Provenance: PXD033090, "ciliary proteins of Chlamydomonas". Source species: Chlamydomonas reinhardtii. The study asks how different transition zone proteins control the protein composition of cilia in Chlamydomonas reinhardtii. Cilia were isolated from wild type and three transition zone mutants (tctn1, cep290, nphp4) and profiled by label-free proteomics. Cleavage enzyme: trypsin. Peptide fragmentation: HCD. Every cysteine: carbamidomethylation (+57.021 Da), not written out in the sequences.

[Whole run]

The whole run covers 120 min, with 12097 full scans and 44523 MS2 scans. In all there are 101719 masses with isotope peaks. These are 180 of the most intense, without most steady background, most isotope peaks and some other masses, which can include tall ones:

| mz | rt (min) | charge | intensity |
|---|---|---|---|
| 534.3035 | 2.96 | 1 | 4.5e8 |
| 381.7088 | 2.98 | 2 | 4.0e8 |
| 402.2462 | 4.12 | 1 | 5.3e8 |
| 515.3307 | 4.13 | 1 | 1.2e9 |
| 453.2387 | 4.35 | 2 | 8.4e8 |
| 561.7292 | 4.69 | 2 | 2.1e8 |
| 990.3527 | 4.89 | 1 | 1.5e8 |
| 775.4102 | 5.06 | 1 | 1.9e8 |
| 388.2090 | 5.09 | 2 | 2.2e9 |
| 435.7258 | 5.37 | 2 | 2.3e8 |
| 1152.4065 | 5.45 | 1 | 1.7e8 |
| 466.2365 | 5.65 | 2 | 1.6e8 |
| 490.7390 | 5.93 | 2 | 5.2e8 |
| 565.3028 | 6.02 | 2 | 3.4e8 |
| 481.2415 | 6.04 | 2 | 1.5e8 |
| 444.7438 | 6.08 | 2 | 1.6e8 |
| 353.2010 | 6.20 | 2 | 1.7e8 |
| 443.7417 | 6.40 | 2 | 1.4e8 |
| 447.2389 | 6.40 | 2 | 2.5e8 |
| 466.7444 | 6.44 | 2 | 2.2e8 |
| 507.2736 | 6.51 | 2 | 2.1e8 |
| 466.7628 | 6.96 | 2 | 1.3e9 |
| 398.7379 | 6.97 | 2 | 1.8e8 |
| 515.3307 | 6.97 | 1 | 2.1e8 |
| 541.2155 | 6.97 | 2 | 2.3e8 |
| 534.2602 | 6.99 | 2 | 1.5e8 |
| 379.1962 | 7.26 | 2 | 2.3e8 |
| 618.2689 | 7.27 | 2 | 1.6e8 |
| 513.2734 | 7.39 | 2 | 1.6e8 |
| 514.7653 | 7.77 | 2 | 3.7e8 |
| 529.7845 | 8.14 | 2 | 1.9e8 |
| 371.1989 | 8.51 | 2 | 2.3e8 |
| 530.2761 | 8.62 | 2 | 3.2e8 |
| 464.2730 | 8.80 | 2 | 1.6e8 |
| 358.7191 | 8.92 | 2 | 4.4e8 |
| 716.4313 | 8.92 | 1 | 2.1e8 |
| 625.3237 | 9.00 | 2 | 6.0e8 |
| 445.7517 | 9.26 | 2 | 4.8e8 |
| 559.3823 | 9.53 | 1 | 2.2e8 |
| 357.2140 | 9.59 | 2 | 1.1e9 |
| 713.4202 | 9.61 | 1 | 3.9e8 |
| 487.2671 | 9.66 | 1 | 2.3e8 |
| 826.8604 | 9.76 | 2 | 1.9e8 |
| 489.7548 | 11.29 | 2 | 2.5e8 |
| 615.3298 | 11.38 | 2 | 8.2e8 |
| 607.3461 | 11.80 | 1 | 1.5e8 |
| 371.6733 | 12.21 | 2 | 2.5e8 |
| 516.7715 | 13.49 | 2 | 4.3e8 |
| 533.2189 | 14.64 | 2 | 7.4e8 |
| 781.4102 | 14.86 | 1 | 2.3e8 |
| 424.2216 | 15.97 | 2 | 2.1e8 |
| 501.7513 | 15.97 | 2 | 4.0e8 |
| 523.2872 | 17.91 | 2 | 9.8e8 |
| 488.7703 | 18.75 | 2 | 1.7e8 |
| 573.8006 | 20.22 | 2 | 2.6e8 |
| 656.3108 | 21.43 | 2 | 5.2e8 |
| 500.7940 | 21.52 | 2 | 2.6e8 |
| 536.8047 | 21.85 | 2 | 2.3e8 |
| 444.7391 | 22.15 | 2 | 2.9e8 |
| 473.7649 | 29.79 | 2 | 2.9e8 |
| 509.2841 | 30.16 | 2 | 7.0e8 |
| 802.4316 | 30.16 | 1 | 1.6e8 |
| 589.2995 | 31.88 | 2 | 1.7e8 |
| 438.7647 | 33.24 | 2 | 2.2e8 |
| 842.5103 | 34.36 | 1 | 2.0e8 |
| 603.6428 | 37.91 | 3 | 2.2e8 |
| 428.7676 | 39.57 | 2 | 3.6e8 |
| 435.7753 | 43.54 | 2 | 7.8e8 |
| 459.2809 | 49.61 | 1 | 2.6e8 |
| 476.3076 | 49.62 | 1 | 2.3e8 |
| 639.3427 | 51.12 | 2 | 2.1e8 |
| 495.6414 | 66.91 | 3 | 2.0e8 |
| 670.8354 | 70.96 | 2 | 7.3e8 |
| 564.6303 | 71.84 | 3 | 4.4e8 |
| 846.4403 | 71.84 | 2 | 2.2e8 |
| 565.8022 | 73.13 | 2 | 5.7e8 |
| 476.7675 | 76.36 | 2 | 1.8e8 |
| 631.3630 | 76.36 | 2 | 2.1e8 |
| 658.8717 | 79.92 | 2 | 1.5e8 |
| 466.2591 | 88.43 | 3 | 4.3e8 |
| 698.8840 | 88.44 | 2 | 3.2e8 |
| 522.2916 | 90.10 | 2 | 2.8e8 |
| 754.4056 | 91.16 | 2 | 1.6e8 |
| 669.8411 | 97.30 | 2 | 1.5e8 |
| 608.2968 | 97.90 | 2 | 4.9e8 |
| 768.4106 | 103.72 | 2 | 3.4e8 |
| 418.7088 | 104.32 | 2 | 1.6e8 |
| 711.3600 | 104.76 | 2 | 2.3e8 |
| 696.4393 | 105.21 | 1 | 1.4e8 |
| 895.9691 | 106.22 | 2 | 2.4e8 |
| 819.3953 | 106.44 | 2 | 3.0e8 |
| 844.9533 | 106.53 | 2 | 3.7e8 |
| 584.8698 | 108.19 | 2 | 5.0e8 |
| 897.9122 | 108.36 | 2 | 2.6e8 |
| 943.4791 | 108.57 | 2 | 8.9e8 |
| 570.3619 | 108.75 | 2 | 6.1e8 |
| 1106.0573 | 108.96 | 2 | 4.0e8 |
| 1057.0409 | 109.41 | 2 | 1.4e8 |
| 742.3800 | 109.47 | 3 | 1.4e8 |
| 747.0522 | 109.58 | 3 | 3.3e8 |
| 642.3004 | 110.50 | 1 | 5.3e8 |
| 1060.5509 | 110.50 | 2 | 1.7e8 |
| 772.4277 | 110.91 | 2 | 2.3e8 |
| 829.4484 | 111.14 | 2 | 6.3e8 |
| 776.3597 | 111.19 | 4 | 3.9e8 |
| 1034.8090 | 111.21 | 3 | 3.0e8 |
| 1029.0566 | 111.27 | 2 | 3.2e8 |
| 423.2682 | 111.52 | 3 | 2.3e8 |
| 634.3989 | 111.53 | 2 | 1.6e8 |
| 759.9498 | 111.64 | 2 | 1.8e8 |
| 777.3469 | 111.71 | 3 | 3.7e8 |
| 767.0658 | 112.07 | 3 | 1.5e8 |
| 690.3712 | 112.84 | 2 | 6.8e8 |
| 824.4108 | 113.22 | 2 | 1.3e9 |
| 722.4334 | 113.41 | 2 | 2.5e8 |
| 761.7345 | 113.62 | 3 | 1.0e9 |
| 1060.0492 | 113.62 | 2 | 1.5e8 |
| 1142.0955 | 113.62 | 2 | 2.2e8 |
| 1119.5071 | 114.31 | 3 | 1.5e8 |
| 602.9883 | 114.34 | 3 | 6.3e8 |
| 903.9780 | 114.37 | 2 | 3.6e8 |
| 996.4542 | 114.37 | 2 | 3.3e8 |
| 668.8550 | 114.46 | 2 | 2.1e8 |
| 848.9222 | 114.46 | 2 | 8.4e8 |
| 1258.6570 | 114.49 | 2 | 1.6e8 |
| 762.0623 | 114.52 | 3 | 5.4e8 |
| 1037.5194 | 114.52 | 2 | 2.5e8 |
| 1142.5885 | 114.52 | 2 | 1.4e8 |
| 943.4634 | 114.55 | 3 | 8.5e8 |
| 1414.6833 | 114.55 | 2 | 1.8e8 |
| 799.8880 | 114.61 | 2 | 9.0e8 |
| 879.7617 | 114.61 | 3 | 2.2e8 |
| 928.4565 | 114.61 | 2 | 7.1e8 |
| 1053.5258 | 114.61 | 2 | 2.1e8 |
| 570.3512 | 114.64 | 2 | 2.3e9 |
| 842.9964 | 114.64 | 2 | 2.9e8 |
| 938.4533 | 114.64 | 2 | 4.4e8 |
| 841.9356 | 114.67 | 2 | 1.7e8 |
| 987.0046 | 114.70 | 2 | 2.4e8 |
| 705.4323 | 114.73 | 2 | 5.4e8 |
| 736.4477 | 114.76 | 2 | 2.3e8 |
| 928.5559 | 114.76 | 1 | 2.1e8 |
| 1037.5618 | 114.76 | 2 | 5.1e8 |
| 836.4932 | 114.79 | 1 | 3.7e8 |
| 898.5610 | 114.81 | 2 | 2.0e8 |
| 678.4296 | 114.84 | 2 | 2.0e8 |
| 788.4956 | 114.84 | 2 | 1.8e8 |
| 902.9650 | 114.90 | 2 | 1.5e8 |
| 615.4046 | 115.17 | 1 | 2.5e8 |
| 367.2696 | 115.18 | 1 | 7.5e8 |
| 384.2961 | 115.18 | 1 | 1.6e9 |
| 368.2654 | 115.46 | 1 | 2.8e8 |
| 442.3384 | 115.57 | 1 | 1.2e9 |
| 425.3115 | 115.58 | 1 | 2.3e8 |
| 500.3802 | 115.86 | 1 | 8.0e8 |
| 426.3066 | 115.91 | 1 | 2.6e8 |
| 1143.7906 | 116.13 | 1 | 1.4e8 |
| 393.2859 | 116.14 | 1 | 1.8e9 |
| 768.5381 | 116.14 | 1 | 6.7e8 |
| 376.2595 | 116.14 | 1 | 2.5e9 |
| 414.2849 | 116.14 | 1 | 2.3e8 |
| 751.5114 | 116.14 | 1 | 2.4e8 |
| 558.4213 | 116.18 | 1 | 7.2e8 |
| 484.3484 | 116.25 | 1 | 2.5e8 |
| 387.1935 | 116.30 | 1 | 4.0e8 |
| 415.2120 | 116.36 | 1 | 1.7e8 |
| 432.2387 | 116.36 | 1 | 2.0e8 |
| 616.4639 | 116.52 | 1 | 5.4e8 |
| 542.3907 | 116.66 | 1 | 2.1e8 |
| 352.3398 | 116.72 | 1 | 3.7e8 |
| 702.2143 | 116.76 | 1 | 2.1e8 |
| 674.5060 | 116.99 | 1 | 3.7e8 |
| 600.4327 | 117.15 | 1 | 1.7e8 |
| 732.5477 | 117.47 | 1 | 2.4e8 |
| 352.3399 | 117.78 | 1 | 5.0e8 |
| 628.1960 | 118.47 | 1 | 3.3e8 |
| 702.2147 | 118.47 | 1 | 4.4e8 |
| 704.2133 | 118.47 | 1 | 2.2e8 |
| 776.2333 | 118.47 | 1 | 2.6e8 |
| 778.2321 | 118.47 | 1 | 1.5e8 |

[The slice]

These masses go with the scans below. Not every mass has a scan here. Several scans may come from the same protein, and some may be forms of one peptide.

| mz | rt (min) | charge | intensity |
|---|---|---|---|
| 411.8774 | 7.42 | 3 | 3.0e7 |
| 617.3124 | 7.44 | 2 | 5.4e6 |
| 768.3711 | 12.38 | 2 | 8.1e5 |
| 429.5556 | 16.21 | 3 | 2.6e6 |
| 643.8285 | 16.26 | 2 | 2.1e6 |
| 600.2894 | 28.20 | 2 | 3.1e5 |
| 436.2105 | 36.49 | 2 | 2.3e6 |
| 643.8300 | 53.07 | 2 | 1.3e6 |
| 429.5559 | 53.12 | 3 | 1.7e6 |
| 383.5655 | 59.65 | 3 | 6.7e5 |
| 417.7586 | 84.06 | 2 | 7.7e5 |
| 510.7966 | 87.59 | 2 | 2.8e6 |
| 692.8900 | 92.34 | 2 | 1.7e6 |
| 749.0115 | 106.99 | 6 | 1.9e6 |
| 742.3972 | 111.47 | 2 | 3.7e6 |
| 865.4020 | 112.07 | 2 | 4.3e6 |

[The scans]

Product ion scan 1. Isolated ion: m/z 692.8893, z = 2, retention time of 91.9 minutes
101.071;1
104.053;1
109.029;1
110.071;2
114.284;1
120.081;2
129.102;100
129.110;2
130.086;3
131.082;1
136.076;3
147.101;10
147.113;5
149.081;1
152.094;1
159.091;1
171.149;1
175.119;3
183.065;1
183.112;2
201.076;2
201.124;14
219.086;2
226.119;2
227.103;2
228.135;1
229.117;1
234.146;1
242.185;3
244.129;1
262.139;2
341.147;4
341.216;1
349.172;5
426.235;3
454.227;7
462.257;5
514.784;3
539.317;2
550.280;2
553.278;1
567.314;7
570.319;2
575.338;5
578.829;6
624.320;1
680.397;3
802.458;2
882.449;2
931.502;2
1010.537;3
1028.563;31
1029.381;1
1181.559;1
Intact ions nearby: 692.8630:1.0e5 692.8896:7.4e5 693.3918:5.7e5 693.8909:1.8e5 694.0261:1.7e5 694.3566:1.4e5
Proposed peptides:
1) DLKPENILLSDK (prob. 99%)
Marked peaks:
  129.102 y(1)-H2O
  130.086 y(1)-NH3
  147.113 y(1)
  201.124 a(2)
  229.117 b(2)
  244.129 y(2)-H2O
  262.139 y(2)
  341.147 int PEN
  341.216 int NIL
  349.172 y(3)
  454.227 int PENI
  462.257 y(4)
  514.784 y(9)^2+
  567.314 int PENIL
  570.319 y(10)-NH3^2+
  575.338 y(5)
  578.829 y(10)^2+
  680.397 int PENILL
  802.458 y(7)
  931.502 y(8)
  1010.537 y(9)-H2O
  1028.563 y(9)

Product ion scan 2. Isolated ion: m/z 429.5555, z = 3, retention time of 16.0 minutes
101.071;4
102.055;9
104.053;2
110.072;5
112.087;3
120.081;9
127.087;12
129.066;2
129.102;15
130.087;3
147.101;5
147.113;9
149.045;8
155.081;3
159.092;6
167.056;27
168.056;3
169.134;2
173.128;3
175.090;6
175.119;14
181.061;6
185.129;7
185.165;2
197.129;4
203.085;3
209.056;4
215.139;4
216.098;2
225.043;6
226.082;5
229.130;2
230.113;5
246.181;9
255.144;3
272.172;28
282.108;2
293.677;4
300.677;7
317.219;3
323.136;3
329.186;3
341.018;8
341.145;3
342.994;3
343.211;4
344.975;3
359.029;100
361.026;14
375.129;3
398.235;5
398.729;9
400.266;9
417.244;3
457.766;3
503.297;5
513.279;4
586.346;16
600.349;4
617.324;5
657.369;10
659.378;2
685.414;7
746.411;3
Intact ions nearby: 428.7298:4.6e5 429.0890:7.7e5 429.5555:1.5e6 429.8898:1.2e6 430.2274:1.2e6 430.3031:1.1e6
Proposed peptides:
1) ENETQVWKPR (prob. 99%)
Marked peaks:
  101.071 Imm-Q
  102.055 a(1)
  112.087 Imm-R-NH3
  159.092 Imm-W
  175.119 y(1)
  216.098 a(2)
  226.082 b(2)-H2O
  255.144 y(2)-NH3
  272.172 y(2)
  293.677 y(4)^2+
  343.211 y(5)^2+
  398.729 y(6)-NH3^2+
  400.266 y(3)
  457.766 y(7)^2+
  513.279 y(8)-H2O^2+
  586.346 y(4)
  685.414 y(5)

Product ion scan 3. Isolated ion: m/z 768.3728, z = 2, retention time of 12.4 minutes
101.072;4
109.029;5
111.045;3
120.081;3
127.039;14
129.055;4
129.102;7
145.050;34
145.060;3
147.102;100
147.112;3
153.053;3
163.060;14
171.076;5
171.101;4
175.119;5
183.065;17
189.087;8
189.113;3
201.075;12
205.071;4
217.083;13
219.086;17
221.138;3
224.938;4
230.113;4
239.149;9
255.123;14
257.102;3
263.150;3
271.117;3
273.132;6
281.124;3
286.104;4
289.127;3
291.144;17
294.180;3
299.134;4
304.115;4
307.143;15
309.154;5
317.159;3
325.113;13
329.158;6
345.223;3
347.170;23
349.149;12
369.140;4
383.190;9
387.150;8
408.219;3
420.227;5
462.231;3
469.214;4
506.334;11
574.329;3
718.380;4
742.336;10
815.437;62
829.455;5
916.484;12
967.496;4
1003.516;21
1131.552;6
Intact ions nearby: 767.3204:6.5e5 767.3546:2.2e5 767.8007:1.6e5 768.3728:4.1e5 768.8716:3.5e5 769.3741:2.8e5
Proposed peptides:
1) SESTQSTPGSAASGIR (prob. 99%)
Marked peaks:
  101.072 Imm-Q
  175.119 y(1)
  189.087 a(2)
  217.083 b(2)
  230.113 int SAA
  286.104 b(3)-H2O
  304.115 b(3)
  345.223 y(3)
  387.150 b(4)-H2O
  408.219 y(9)^2+
  574.329 y(6)
  718.380 y(8)
  815.437 y(9)
  916.484 y(10)
  1003.516 y(11)

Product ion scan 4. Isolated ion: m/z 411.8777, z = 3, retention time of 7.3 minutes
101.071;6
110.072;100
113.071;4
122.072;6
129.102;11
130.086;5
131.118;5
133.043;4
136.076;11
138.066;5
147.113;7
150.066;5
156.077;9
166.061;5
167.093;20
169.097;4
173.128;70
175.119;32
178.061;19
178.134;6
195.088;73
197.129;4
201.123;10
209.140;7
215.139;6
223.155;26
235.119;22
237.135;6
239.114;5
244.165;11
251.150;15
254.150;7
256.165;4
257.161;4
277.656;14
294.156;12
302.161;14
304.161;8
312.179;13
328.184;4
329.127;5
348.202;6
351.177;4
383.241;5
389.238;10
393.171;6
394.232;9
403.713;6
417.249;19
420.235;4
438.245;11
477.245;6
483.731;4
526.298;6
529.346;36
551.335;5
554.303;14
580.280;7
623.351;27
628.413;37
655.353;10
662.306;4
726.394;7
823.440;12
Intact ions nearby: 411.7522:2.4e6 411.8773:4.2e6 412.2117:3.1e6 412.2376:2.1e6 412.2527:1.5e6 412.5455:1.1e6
Proposed peptides:
1) HICPATHIER (prob. 99%)
Marked peaks:
  110.072 Imm-H
  133.043 Imm-C(cam)
  175.119 y(1)
  223.155 a(2)
  251.150 b(2)
  277.656 y(4)^2+
  304.161 y(2)
  328.184 y(5)^2+
  329.127 int CPA
  393.171 b(3)-H2O
  403.713 y(7)-NH3^2+
  417.249 y(3)
  483.731 y(8)-NH3^2+
  554.303 y(4)
  655.353 y(5)
  662.306 b(6)-H2O
  726.394 y(6)
  823.440 y(7)

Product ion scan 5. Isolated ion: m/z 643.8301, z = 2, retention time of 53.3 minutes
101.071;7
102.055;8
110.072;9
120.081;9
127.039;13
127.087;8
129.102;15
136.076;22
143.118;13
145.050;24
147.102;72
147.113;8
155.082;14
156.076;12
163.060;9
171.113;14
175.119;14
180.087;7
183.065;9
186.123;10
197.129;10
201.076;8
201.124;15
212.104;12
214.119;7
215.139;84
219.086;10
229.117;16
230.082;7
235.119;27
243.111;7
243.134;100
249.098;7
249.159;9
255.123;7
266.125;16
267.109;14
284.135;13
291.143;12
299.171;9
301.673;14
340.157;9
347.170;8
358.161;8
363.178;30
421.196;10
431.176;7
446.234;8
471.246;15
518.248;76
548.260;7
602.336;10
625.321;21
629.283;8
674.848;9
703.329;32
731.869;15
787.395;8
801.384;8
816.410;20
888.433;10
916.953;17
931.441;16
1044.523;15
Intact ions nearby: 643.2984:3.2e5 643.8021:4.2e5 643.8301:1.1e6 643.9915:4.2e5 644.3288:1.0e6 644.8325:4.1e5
Proposed peptides:
1) LELDLGQPHQH (prob. 99%)
Marked peaks:
  101.071 Imm-Q
  102.055 Imm-E
  110.072 Imm-H
  156.076 y(1)
  215.139 a(2)
  243.134 b(2)
  266.125 y(2)-H2O
  267.109 y(2)-NH3
  284.135 y(2)
  299.171 int LGQ
  358.161 int ELD
  363.178 int QPH
  421.196 y(3)
  471.246 b(4)
  518.248 y(4)
  629.283 y(5)-NH3
  703.329 y(6)
  816.410 y(7)
  931.441 y(8)
  1044.523 y(9)

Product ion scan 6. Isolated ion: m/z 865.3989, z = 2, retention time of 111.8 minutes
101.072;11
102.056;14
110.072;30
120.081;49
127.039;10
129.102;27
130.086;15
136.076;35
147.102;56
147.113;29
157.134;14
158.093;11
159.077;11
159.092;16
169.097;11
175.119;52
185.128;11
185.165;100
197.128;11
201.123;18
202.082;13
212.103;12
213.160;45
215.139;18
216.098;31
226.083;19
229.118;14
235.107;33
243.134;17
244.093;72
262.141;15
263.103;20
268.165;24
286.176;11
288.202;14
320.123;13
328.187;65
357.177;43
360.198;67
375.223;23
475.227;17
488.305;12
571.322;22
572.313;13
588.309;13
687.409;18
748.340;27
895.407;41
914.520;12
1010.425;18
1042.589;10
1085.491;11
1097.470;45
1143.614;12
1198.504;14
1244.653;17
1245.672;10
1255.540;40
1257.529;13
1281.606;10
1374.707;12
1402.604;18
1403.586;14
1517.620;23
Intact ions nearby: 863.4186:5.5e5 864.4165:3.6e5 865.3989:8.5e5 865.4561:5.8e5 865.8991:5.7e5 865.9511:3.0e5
Proposed peptides:
1) VIDFGTSDFCLDGQR (prob. 99%)
Marked peaks:
  101.072 Imm-Q
  120.081 Imm-F
  158.093 y(1)-NH3
  159.077 int GT
  175.119 y(1)
  185.165 a(2)
  201.123 int ID-CO
  213.160 b(2)
  229.118 int ID
  235.107 int DF-CO
  263.103 int DF
  320.123 int DFG
  328.187 b(3)
  360.198 y(3)
  475.227 y(4)
  588.309 y(5)
  748.340 y(6)
  895.407 y(7)
  1010.425 y(8)
  1097.470 y(9)
  1198.504 y(10)
  1255.540 y(11)
  1402.604 y(12)
  1517.620 y(13)

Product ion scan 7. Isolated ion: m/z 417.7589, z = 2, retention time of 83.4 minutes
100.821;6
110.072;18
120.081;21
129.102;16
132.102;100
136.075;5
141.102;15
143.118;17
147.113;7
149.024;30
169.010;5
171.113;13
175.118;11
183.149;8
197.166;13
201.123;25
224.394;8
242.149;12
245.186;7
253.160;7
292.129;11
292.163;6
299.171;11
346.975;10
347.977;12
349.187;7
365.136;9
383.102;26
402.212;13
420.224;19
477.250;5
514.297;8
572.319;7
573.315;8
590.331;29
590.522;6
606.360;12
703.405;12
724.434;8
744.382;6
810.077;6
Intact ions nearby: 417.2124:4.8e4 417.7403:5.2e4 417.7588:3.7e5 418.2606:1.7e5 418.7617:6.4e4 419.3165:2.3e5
Proposed peptides:
1) KYQIGLL (prob. 90%)
Marked peaks:
  132.102 y(1)
  136.075 Imm-Y
  245.186 y(2)
  292.163 b(2)
  299.171 int QIG
  402.212 b(3)-H2O
  420.224 b(3)
  572.319 b(5)-H2O
  590.331 b(5)
  703.405 b(6)

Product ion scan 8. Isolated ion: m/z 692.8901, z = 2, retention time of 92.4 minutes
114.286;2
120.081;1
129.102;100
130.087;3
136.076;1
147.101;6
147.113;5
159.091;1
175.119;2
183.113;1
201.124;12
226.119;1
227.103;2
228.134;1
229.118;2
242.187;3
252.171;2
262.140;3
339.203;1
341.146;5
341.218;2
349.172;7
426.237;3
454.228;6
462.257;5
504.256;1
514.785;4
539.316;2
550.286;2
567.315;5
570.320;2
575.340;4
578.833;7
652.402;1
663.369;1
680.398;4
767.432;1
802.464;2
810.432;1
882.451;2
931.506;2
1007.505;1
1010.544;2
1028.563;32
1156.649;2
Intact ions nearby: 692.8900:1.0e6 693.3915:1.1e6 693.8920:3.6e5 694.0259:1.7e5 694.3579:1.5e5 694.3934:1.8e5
The same precursor as scan 1. Recurring here: that scan's y(3), y(4), y(5), y(7), y(8), y(9), y(9)^2+ and y(10)^2+.
Proposed peptides:
1) DLKPENILLSDK (prob. 99%)
Marked peaks:
  129.102 y(1)-H2O
  130.087 y(1)-NH3
  147.113 y(1)
  201.124 a(2)
  229.118 b(2)
  262.140 y(2)
  339.203 b(3)-H2O
  341.146 int PEN
  341.218 int NIL
  349.172 y(3)
  454.228 int PENI
  462.257 y(4)
  514.785 y(9)^2+
  567.315 int PENIL
  570.320 y(10)-NH3^2+
  575.340 y(5)
  578.833 y(10)^2+
  680.398 int PENILL
  802.464 y(7)
  810.432 b(7)
  931.506 y(8)
  1010.544 y(9)-H2O
  1028.563 y(9)
  1156.649 y(10)

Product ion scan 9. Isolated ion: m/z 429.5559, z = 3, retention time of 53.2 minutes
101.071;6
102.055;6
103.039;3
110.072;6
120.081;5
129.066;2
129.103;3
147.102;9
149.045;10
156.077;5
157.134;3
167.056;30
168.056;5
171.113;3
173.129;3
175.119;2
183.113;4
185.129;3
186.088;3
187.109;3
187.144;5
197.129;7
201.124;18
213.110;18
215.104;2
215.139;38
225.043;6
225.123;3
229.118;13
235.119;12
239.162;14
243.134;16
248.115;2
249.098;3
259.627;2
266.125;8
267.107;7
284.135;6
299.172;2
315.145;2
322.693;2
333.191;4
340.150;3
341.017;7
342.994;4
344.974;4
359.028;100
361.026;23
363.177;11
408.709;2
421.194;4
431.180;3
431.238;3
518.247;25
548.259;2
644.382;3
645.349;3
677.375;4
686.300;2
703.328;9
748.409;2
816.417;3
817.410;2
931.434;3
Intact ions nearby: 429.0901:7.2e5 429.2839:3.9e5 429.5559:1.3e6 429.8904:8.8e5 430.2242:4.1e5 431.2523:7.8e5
Same neutral mass as scan 5, at another charge and at about the same time. The peaks in common include that scan's b(2), y(1), y(2), y(3), y(4), y(6), y(7) and y(8).
Proposed peptides:
1) LELDLGQPHQH (prob. 99%)
Marked peaks:
  101.071 Imm-Q
  102.055 Imm-E
  110.072 Imm-H
  156.077 y(1)
  215.139 a(2)
  225.123 b(2)-H2O
  243.134 b(2)
  259.627 y(4)^2+
  266.125 y(2)-H2O
  267.107 y(2)-NH3
  284.135 y(2)
  299.172 int LGQ
  315.145 y(5)-NH3^2+
  363.177 int QPH
  408.709 y(7)^2+
  421.194 y(3)
  518.247 y(4)
  686.300 y(6)-NH3
  703.328 y(6)
  816.417 y(7)
  931.434 y(8)

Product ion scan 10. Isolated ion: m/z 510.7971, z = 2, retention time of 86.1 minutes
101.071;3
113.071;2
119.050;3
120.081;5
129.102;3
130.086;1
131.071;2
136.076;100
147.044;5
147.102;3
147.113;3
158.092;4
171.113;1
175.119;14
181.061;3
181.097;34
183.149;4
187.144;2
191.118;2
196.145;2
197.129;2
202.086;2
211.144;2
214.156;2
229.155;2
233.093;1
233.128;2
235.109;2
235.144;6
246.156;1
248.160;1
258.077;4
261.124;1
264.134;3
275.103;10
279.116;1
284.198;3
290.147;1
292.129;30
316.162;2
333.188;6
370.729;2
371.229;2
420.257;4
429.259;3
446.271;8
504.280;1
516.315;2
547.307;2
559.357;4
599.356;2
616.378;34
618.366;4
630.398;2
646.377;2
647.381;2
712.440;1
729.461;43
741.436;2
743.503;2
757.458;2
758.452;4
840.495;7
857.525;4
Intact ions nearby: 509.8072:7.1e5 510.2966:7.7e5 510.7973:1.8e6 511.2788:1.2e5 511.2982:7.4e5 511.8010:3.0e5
Proposed peptides:
1) YQIGLLSAR (prob. 99%)
Marked peaks:
  101.071 Imm-Q
  136.076 Imm-Y
  158.092 y(1)-NH3
  171.113 int IG
  175.119 y(1)
  246.156 y(2)
  264.134 a(2)
  275.103 b(2)-NH3
  284.198 int IGL
  292.129 b(2)
  316.162 y(3)-NH3
  333.188 y(3)
  371.229 int GLLS
  420.257 y(8)-H2O^2+
  429.259 y(8)^2+
  446.271 y(4)
  559.357 y(5)
  599.356 y(6)-NH3
  616.378 y(6)
  712.440 y(7)-NH3
  729.461 y(7)
  840.495 y(8)-NH3
  857.525 y(8)

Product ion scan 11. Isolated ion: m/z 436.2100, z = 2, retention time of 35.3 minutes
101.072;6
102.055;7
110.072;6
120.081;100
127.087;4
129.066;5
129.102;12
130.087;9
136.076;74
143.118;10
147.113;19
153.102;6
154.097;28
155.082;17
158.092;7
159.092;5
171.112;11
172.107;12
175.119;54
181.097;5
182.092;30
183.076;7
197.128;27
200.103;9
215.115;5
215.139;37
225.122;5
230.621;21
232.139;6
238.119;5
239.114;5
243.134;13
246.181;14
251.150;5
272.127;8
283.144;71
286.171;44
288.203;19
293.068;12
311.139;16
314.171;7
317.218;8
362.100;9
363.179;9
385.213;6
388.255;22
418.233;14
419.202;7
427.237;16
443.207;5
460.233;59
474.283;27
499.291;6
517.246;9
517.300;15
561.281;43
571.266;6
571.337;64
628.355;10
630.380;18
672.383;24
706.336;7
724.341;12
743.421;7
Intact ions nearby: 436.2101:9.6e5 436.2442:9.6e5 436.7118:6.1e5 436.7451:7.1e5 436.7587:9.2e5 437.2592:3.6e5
Proposed peptides:
1) FYTPMGR (prob. 99%)
Marked peaks:
  120.081 Imm-F
  136.076 Imm-Y
  158.092 y(1)-NH3
  175.119 y(1)
  215.115 y(2)-NH3
  230.621 y(4)^2+
  232.139 y(2)
  283.144 a(2)
  311.139 b(2)
  363.179 y(3)
  443.207 y(4)-NH3
  460.233 y(4)
  561.281 y(5)
  706.336 y(6)-H2O
  724.341 y(6)

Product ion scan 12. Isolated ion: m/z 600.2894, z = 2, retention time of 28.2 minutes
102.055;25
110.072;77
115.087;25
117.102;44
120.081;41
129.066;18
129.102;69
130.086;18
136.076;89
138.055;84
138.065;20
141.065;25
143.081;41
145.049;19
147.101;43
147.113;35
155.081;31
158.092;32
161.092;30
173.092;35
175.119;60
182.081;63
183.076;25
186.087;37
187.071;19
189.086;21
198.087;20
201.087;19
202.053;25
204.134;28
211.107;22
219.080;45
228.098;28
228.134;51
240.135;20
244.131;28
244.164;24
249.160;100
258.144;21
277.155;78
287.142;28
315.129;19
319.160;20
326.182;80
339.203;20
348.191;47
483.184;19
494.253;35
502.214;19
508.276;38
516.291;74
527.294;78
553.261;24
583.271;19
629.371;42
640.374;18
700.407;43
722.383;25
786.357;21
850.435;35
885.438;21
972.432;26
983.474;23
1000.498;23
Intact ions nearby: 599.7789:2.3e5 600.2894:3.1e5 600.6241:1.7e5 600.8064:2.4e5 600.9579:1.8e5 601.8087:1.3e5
Proposed peptides:
1) VQAGQYSFDGK (prob. 80%)
2) anything else (prob. 20%)
Marked peaks:
  120.081 Imm-F
  129.102 y(1)-H2O
  130.086 y(1)-NH3
  136.076 Imm-Y
  147.113 y(1)
  204.134 y(2)
  211.107 b(2)-NH3
  228.134 b(2)
  319.160 y(3)
  553.261 y(5)
  972.432 y(9)

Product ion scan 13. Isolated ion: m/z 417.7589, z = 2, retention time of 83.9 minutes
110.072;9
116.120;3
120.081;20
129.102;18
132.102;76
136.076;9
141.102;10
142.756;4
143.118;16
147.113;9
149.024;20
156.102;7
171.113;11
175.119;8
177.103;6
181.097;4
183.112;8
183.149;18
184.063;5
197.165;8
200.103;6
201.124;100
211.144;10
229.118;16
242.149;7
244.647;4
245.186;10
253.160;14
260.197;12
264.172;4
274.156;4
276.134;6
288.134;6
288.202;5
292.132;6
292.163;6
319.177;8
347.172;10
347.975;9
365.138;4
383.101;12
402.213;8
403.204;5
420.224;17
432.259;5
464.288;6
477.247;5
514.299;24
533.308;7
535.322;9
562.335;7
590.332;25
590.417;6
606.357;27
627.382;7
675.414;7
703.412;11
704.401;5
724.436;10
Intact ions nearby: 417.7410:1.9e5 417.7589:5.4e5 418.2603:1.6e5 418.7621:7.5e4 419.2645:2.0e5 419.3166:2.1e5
Same precursor as scan 7. The peaks in common include that scan's b(2), b(3), b(5), b(6), y(1) and y(2).
Proposed peptides:
1) KYQIGLL (prob. 95%)
Marked peaks:
  132.102 y(1)
  136.076 Imm-Y
  245.186 y(2)
  264.172 a(2)
  274.156 b(2)-H2O
  292.163 b(2)
  402.213 b(3)-H2O
  420.224 b(3)
  533.308 b(4)
  562.335 a(5)
  590.332 b(5)
  675.414 a(6)
  703.412 b(6)

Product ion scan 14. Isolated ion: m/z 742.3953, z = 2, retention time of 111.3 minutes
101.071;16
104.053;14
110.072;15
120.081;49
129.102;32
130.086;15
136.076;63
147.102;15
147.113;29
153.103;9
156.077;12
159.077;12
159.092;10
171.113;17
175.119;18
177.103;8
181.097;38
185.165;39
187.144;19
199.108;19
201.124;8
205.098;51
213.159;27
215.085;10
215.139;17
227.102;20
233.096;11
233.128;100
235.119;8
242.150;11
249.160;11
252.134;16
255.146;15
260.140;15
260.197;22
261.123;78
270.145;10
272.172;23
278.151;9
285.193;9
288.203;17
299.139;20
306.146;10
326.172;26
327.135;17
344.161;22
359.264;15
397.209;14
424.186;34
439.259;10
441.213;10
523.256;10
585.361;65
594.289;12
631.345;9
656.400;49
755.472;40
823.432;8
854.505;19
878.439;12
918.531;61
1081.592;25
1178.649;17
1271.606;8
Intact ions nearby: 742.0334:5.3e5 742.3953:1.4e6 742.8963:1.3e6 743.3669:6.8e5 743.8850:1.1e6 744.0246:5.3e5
Proposed peptides:
1) FGTPYYVAPEVLK (prob. 99%)
Marked peaks:
  120.081 Imm-F
  129.102 y(1)-H2O
  130.086 y(1)-NH3
  136.076 Imm-Y
  147.113 y(1)
  177.103 a(2)
  205.098 b(2)
  260.197 y(2)
  278.151 a(3)
  306.146 b(3)
  326.172 int PEV
  359.264 y(3)
  397.209 int VAPE
  424.186 int PYY
  439.259 int PEVL
  523.256 int PYYV
  585.361 y(5)
  594.289 int PYYVA
  631.345 y(11)-H2O^2+
  656.400 y(6)
  755.472 y(7)
  918.531 y(8)
  1081.592 y(9)
  1178.649 y(10)

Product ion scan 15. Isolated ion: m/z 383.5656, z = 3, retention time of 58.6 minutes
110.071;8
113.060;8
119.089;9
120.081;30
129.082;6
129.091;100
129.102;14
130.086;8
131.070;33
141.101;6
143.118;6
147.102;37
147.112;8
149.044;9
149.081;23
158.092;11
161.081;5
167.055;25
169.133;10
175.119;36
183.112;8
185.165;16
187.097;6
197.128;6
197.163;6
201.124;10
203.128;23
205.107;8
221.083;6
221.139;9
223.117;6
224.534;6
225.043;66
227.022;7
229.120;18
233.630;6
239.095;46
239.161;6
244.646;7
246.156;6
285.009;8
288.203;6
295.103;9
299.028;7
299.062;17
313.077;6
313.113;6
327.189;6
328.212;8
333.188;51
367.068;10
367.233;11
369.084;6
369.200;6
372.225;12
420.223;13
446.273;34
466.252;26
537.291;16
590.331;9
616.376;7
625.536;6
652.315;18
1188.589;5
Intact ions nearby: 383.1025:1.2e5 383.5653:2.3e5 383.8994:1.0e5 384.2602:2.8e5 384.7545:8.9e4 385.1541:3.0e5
Compared with scan 10, the neutral mass is about 128.10 Da heavier. Shared peaks include scan 10's y(1), y(2), y(3), y(4) and y(6). Shifted by that mass: that scan's b(2) to 420.223 (b(3) here).
Proposed peptides:
1) KYQIGLLSAR (prob. 99%)
Marked peaks:
  158.092 y(1)-NH3
  175.119 y(1)
  246.156 y(2)
  333.188 y(3)
  420.223 b(3)
  446.273 y(4)
  590.331 b(5)
  616.376 y(6)

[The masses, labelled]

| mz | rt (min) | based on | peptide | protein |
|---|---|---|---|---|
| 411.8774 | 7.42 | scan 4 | HICPATHIER | Cytochrome b5 domain-containing protein 1 (A0A2K3DCN8) |
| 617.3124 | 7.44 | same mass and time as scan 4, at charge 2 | HICPATHIER | Cytochrome b5 domain-containing protein 1 (A0A2K3DCN8) |
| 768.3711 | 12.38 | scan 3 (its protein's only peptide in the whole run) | SESTQSTPGSAASGIR | Serine/threonine-protein phosphatase (A0A2K3E839) (rests on one peptide) |
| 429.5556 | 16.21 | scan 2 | ENETQVWKPR | Cilia- and flagella-associated protein 206 (A0A2K3DUY6) |
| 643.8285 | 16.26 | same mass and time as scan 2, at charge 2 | ENETQVWKPR | Cilia- and flagella-associated protein 206 (A0A2K3DUY6) |
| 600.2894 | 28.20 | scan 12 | VQAGQYSFDGK (uncertain) | Calcium-dependent protein kinase (A8HSJ3), if the peptide is right |
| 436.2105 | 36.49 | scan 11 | FYTPMGR | Cytochrome b5 domain-containing protein 1 (A0A2K3DCN8) |
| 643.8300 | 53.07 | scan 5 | LELDLGQPHQH | Cilia- and flagella-associated protein 206 (A0A2K3DUY6) |
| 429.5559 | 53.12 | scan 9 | LELDLGQPHQH | Cilia- and flagella-associated protein 206 (A0A2K3DUY6) |
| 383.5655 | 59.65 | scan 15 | KYQIGLLSAR | Cytochrome b5 domain-containing protein 1 (A0A2K3DCN8) |
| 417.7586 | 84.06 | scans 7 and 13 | KYQIGLL | Cytochrome b5 domain-containing protein 1 (A0A2K3DCN8) |
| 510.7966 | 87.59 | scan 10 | YQIGLLSAR | Cytochrome b5 domain-containing protein 1 (A0A2K3DCN8) |
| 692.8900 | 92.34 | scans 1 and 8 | DLKPENILLSDK | Calcium-dependent protein kinase (A8HSJ3) |
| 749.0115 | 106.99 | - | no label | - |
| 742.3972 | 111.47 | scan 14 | FGTPYYVAPEVLK | Calcium-dependent protein kinase (A8HSJ3) |
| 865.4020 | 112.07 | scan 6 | VIDFGTSDFCLDGQR | Calcium-dependent protein kinase (A8HSJ3) |

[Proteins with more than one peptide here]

- Scans 1, 6, 8 and 14: 3 peptides of Calcium-dependent protein kinase (CHLRE_13g571700v5, A8HSJ3). These scans cover residues 190-201, 209-223 and 228-240 of its 504 residues. Scan 12 may belong here too.
- Scans 2, 5 and 9: 2 peptides of Cilia- and flagella-associated protein 206 (CHLRE_04g230340v5, A0A2K3DUY6). These scans cover residues 635-644 and 681-691 of its 691 residues.
- Scans 4, 7, 10, 11, 13 and 15: 5 peptides of Cytochrome b5 domain-containing protein 1 (CHLRE_09g403200v5, A0A2K3DCN8). These scans cover residues 74-90 and 117-126 of its 230 residues.